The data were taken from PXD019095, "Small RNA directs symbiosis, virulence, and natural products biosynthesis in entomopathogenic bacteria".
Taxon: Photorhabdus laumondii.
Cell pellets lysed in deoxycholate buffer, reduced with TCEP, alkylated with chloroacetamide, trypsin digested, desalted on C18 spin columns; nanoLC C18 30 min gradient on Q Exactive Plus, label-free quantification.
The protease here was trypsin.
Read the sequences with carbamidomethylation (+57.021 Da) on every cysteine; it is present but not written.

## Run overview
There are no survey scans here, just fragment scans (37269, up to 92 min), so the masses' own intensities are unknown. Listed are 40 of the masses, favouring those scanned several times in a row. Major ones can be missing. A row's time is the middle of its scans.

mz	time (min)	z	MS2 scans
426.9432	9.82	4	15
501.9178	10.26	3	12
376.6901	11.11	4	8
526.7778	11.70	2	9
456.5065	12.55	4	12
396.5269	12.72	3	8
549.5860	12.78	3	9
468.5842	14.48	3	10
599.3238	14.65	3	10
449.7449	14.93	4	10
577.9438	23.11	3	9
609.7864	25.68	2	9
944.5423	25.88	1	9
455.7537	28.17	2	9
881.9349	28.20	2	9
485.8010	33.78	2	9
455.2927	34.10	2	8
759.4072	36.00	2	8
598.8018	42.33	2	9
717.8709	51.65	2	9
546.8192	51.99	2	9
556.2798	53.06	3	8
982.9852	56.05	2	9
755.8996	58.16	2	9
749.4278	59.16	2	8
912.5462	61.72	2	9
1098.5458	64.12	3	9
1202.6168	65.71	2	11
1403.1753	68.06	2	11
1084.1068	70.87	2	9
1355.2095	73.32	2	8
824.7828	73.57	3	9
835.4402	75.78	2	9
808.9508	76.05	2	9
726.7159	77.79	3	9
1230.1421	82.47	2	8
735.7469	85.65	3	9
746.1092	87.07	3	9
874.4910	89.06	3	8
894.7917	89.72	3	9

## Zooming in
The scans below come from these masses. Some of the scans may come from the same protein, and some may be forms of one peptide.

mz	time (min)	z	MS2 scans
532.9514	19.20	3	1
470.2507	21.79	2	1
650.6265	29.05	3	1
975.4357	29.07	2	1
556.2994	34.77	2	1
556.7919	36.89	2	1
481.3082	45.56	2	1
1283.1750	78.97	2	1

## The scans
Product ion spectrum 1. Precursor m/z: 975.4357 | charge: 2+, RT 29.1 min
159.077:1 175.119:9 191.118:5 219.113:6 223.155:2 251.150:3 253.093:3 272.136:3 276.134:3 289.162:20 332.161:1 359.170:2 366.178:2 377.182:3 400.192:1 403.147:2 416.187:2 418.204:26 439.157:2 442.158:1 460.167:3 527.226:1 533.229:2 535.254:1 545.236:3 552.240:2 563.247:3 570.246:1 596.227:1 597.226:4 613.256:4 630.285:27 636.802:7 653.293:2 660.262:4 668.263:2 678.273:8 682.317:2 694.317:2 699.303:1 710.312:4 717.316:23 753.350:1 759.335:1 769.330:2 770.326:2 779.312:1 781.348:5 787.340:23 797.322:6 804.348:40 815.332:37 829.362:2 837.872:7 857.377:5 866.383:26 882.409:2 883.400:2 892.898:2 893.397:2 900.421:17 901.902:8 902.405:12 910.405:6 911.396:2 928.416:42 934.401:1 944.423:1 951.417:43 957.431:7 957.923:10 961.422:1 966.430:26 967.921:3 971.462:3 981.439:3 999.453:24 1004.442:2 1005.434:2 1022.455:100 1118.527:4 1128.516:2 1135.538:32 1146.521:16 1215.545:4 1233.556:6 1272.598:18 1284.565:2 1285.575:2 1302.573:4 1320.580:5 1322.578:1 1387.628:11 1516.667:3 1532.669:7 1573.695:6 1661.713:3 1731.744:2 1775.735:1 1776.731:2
Peptide matches:
1) FAGTGEDHIAFSSPDENR | 99%
Fragment matches: 159.077: internal GT, 175.119: y1, 191.118: a2, 219.113: b2, 223.155: internal HI-CO, 251.150: internal HI, 253.093: internal DH, 272.136: y2-NH3, 276.134: b3, 289.162: y2, 359.170: b4-H2O, 366.178: internal DHI, 377.182: b4, 400.192: y3-H2O, 403.147: internal TGED, 418.204: y3, 439.157: internal GEDH, 533.229: y4, 535.254: a6, 545.236: b6-H2O, 563.247: b6, 613.256: y5-NH3, 630.285: y5, 636.802: y11²⁺, 660.262: b7-H2O, 678.273: b7, 694.317: y12²⁺, 699.303: y6-H2O, 717.316: y6, 787.340: y14²⁺, 797.322: b8-H2O, 804.348: y7, 815.332: b8, 829.362: y15-NH3²⁺, 837.872: y15²⁺, 857.377: y16-H2O²⁺, 866.383: y16²⁺, 892.898: y17-H2O²⁺, 893.397: y17-H2O²⁺ M+1, 900.421: a9, 901.902: y17²⁺, 902.405: y17²⁺ M+1, 910.405: b9-H2O, 911.396: b9-H2O M+1, 928.416: b9, 951.417: y8, 966.430: parent-H2O²⁺, 971.462: a10, 981.439: b10-H2O, 999.453: b10, 1004.442: y9-H2O, 1005.434: y9-NH3, 1022.455: y9, 1118.527: a11, 1128.516: b11-H2O, 1135.538: y10, 1146.521: b11, 1215.545: b12-H2O, 1233.556: b12, 1272.598: y11, 1302.573: b13-H2O, 1320.580: b13, 1387.628: y12, 1516.667: y13, 1532.669: b15, 1573.695: y14, 1661.713: b16, 1731.744: y16

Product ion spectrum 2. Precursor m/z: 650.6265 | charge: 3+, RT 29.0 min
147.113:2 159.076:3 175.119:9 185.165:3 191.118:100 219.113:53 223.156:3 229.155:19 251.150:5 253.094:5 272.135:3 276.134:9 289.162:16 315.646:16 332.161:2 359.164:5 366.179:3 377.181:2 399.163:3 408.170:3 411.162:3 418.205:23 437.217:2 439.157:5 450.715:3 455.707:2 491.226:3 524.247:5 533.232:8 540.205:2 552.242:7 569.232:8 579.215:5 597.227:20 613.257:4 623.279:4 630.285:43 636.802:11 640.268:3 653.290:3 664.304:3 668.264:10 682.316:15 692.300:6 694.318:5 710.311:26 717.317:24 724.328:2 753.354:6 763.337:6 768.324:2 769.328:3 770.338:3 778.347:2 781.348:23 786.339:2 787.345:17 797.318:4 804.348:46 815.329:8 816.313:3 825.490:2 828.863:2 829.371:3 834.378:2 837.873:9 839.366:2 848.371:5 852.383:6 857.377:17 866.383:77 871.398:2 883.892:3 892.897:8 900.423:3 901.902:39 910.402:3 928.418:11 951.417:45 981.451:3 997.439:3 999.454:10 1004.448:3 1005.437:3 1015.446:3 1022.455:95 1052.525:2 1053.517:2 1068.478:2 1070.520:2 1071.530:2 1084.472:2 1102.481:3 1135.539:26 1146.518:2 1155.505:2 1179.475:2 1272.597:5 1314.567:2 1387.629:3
Same neutral mass as scan 1, in a different charge state and at about the same time. Recurring here: that scan's y11, y11²⁺, y12, y12²⁺, y14²⁺, y15²⁺, y16²⁺ and y17²⁺.
Peptide matches:
1) FAGTGEDHIAFSSPDENR | 99%
Fragment matches: 159.076: internal GT, 175.119: y1, 191.118: a2, 219.113: b2, 223.156: internal HI-CO, 251.150: internal HI, 253.094: internal DH, 272.135: y2-NH3, 276.134: b3, 289.162: y2, 315.646: y5²⁺, 359.164: y6²⁺, 366.179: internal DHI, 377.181: b4, 399.163: b8-H2O²⁺, 408.170: b8²⁺, 418.205: y3, 437.217: internal DHIA, 439.157: internal GEDH, 455.707: b9-H2O²⁺, 491.226: b10-H2O²⁺, 533.232: y4, 613.257: y5-NH3, 630.285: y5, 636.802: y11²⁺, 694.318: y12²⁺, 717.317: y6, 778.347: y14-H2O²⁺, 786.339: y7-H2O, 787.345: y14²⁺, 797.318: b8-H2O, 804.348: y7, 815.329: b8, 828.863: y15-H2O²⁺, 829.371: y15-H2O²⁺ M+1, 837.873: y15²⁺, 857.377: y16-H2O²⁺, 866.383: y16²⁺, 892.897: y17-H2O²⁺, 900.423: a9, 901.902: y17²⁺, 910.402: b9-H2O, 928.418: b9, 951.417: y8, 981.451: b10-H2O, 999.454: b10, 1004.448: y9-H2O, 1005.437: y9-NH3, 1022.455: y9, 1135.539: y10, 1146.518: b11, 1272.597: y11, 1387.629: y12

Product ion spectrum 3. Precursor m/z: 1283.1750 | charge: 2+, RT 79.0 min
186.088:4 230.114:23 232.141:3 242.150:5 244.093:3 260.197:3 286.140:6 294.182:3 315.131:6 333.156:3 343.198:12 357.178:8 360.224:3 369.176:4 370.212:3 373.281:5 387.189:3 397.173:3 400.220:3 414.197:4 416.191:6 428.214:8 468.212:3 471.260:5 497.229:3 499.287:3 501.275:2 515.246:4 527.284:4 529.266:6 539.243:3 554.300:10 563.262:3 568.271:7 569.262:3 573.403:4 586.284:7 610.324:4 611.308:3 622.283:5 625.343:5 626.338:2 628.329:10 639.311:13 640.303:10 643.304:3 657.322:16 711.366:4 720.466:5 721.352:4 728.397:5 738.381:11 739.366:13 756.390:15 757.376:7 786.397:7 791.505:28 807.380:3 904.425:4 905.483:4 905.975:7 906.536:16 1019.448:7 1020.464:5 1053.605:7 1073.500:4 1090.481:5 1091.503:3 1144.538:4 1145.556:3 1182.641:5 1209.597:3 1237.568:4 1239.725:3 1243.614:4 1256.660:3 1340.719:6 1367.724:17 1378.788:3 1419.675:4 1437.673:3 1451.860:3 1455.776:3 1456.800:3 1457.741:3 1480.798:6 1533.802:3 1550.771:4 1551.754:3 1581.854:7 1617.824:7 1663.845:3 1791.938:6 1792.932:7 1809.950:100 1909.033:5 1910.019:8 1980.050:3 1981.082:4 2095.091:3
Peptide matches: unknown

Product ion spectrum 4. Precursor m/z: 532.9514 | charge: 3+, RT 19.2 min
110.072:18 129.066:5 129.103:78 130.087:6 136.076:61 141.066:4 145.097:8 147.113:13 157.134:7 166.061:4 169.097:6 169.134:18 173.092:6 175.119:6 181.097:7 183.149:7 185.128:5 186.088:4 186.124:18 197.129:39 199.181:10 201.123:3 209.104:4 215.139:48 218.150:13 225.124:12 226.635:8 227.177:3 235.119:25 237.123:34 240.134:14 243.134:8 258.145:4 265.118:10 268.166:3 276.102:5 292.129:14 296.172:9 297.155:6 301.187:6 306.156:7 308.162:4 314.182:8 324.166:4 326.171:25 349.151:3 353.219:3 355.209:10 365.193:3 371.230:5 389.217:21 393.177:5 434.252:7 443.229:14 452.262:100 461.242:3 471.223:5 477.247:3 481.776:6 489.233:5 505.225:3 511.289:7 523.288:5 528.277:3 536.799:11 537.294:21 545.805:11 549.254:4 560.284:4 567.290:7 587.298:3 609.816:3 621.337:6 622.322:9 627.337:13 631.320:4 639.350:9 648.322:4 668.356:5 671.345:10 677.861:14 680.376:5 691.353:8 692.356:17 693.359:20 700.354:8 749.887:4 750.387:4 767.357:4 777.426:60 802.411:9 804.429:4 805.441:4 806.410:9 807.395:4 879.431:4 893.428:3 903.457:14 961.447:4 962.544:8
Peptide matches:
1) ELTYQGKPIDPHAK | 99%
Fragment matches: 110.072: Imm-H, 129.103: y1-H2O, 130.087: y1-NH3, 136.076: Imm-Y, 147.113: y1, 186.088: internal QG, 186.124: internal GK, 201.123: y2-NH3, 209.104: internal HA, 215.139: a2, 218.150: y2, 225.124: b2-H2O, 226.635: y4²⁺, 235.119: internal PH, 237.123: internal TY-CO, 243.134: b2, 265.118: internal TY, 292.129: internal YQ, 306.156: internal PHA, 314.182: internal QGK, 326.171: b3-H2O, 349.151: internal YQG, 355.209: y3, 389.217: y7²⁺, 393.177: internal TYQ, 434.252: y4-H2O, 452.262: y4, 477.247: internal YQGK, 481.776: y9²⁺, 489.233: b4-H2O, 536.799: y10-H2O²⁺, 537.294: y10-NH3²⁺, 545.805: y10²⁺, 560.284: internal PIDPH, 567.290: y5, 627.337: y11²⁺, 631.320: internal PIDPHA, 677.861: y12²⁺, 680.376: y6, 777.426: y7, 802.411: b7-H2O, 962.544: y9

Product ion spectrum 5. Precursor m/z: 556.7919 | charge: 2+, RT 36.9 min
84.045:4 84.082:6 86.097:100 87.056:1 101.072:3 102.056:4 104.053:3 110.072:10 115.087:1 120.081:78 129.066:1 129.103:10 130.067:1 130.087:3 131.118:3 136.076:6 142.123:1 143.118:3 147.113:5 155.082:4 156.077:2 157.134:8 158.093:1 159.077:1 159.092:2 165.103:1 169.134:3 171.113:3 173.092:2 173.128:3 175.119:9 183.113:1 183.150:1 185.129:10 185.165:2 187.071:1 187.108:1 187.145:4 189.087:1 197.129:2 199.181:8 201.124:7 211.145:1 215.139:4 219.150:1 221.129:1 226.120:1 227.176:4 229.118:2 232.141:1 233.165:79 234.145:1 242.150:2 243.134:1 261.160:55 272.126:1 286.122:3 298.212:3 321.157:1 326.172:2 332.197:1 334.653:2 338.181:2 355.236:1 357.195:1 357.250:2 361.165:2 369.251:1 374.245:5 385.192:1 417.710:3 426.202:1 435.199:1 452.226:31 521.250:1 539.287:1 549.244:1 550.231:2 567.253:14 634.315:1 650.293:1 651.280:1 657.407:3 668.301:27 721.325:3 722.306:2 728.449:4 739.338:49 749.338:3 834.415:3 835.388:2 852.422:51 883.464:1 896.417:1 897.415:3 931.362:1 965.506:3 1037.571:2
Peptide matches:
1) FLIATN(deam)NYR | 99%
Fragment matches: 86.097: Imm-L/I, 87.056: Imm-N, 120.081: Imm-F, 136.076: Imm-Y, 155.082: internal AT-H2O, 157.134: internal IA-CO, 158.093: y1-NH3, 173.092: internal AT, 175.119: y1, 185.129: internal IA, 199.181: internal LI-CO, 227.176: internal LI, 233.165: a2, 261.160: b2, 298.212: internal LIA, 321.157: y2-NH3, 334.653: y5²⁺, 338.181: y2, 361.165: y6-H2O²⁺, 374.245: b3, 417.710: y7-H2O²⁺, 435.199: y3-NH3, 452.226: y3, 549.244: y4-H2O, 550.231: y4-NH3, 567.253: y4, 650.293: y5-H2O, 651.280: y5-NH3, 668.301: y5, 721.325: y6-H2O, 722.306: y6-NH3, 739.338: y6, 834.415: y7-H2O, 835.388: y7-NH3, 852.422: y7, 965.506: y8

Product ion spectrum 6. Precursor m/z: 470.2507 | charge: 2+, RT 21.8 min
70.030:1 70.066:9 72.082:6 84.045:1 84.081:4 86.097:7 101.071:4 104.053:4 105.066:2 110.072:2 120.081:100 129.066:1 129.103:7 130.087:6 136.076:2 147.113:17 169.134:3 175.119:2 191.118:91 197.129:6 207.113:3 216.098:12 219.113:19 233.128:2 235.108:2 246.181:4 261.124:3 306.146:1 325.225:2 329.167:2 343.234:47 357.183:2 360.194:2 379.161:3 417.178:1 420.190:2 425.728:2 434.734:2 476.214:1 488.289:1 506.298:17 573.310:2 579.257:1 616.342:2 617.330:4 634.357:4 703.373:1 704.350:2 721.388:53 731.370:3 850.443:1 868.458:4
Peptide matches:
1) AFSQYPVK | 99%
Fragment matches: 70.066: Imm-P, 72.082: Imm-V, 84.045: Imm-Q-NH3, 84.081: Imm-K-NH3, 101.071: Imm-Q, 120.081: Imm-F, 129.103: y1-H2O, 130.087: y1-NH3, 136.076: Imm-Y, 147.113: y1, 169.134: internal PV-CO, 191.118: a2, 197.129: internal PV, 207.113: internal FS-CO, 216.098: internal SQ, 219.113: b2, 233.128: internal YP-CO, 235.108: internal FS, 246.181: y2, 261.124: internal YP, 306.146: b3, 325.225: y3-H2O, 343.234: y3, 360.194: internal YPV, 379.161: internal SQY, 417.178: b4-NH3, 425.728: y7-H2O²⁺, 434.734: y7²⁺, 476.214: internal SQYP, 488.289: y4-H2O, 506.298: y4, 579.257: b5-H2O, 617.330: y5-NH3, 634.357: y5, 703.373: y6-H2O, 721.388: y6, 850.443: y7-H2O, 868.458: y7

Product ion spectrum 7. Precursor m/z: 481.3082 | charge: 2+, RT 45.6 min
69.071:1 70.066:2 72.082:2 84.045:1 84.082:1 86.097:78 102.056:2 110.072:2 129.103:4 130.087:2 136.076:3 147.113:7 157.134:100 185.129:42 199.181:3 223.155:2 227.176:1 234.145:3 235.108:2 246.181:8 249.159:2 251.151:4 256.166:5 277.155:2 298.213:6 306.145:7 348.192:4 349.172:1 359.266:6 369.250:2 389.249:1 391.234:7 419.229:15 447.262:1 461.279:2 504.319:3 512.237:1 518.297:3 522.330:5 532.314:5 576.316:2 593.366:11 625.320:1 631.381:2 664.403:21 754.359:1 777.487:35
Peptide matches:
1) AILAAYIVK | 99%
Fragment matches: 72.082: Imm-V, 84.082: Imm-K-NH3, 86.097: Imm-L/I, 129.103: y1-H2O, 130.087: y1-NH3, 136.076: Imm-Y, 147.113: y1, 157.134: a2, 185.129: b2, 199.181: internal IL-CO, 227.176: internal IL, 235.108: internal AY, 246.181: y2, 249.159: internal YI-CO, 256.166: internal LAA, 277.155: internal YI, 298.213: b3, 306.145: internal AAY, 348.192: internal AYI, 359.266: y3, 369.250: b4, 389.249: y7²⁺, 419.229: internal LAAY, 447.262: internal AYIV, 504.319: y4-H2O, 522.330: y4, 593.366: y5, 664.403: y6, 777.487: y7

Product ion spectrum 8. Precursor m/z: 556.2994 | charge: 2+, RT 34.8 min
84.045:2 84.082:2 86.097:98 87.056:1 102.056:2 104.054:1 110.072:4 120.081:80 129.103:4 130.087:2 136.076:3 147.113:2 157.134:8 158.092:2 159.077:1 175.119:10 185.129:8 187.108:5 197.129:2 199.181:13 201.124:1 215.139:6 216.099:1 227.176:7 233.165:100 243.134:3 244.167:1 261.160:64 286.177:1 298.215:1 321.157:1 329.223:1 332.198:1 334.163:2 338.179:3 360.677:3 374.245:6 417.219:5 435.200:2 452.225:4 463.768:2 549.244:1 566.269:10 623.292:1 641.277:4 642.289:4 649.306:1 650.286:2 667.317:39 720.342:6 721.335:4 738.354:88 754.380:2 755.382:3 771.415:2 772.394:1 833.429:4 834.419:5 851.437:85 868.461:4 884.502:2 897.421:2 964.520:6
Relative to scan 5, the neutral mass is about 0.99 Da lighter. Recurring here: that scan's b2, b3, y1, y2 and y3. Shifted by that mass, divided by the ion's charge: scan 5's y4 to 566.269, y5 to 667.317, y5²⁺ to 334.163, y6 to 738.354, y7 to 851.437.
Peptide matches:
1) FLIATNNYR | 99%
Fragment matches: 86.097: Imm-L/I, 87.056: Imm-N, 120.081: Imm-F, 136.076: Imm-Y, 157.134: internal IA-CO, 158.092: y1-NH3, 175.119: y1, 185.129: internal IA, 199.181: internal LI-CO, 216.099: internal TN, 227.176: internal LI, 233.165: a2, 261.160: b2, 286.177: internal IAT, 298.215: internal LIA, 321.157: y2-NH3, 334.163: y5²⁺, 338.179: y2, 360.677: y6-H2O²⁺, 374.245: b3, 417.219: y7-H2O²⁺, 435.200: y3-NH3, 452.225: y3, 549.244: y4-NH3, 566.269: y4, 649.306: y5-H2O, 650.286: y5-NH3, 667.317: y5, 720.342: y6-H2O, 721.335: y6-H2O M+1, 738.354: y6, 833.429: y7-H2O, 834.419: y7-NH3, 851.437: y7, 964.520: y8

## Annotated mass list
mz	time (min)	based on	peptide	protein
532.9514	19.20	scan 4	ELTYQGKPIDPHAK	2',3'-cyclic-nucleotide 2'-phosphodiesterase/3'-nucleotidase (A0A6L9JI84)
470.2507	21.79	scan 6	AFSQYPVK	2',3'-cyclic-nucleotide 2'-phosphodiesterase/3'-nucleotidase (A0A6L9JI84)
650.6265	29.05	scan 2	FAGTGEDHIAFSSPDENR	2',3'-cyclic-nucleotide 2'-phosphodiesterase/3'-nucleotidase (A0A6L9JI84)
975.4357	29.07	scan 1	FAGTGEDHIAFSSPDENR	2',3'-cyclic-nucleotide 2'-phosphodiesterase/3'-nucleotidase (A0A6L9JI84)
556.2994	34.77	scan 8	FLIATNNYR	2',3'-cyclic-nucleotide 2'-phosphodiesterase/3'-nucleotidase (A0A6L9JI84)
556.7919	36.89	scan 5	FLIATN(deam)NYR	2',3'-cyclic-nucleotide 2'-phosphodiesterase/3'-nucleotidase (A0A6L9JI84)
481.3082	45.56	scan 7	AILAAYIVK	2',3'-cyclic-nucleotide 2'-phosphodiesterase/3'-nucleotidase (A0A6L9JI84)
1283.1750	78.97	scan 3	no label	-

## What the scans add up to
- Scans 1, 2, 4, 5, 6, 7 and 8: 5 peptides of 2',3'-cyclic-nucleotide 2'-phosphodiesterase/3'-nucleotidase (GPY51_09565, A0A6L9JI84). These scans cover residues 525-547, 553-579 and 624-631 of its 651 residues.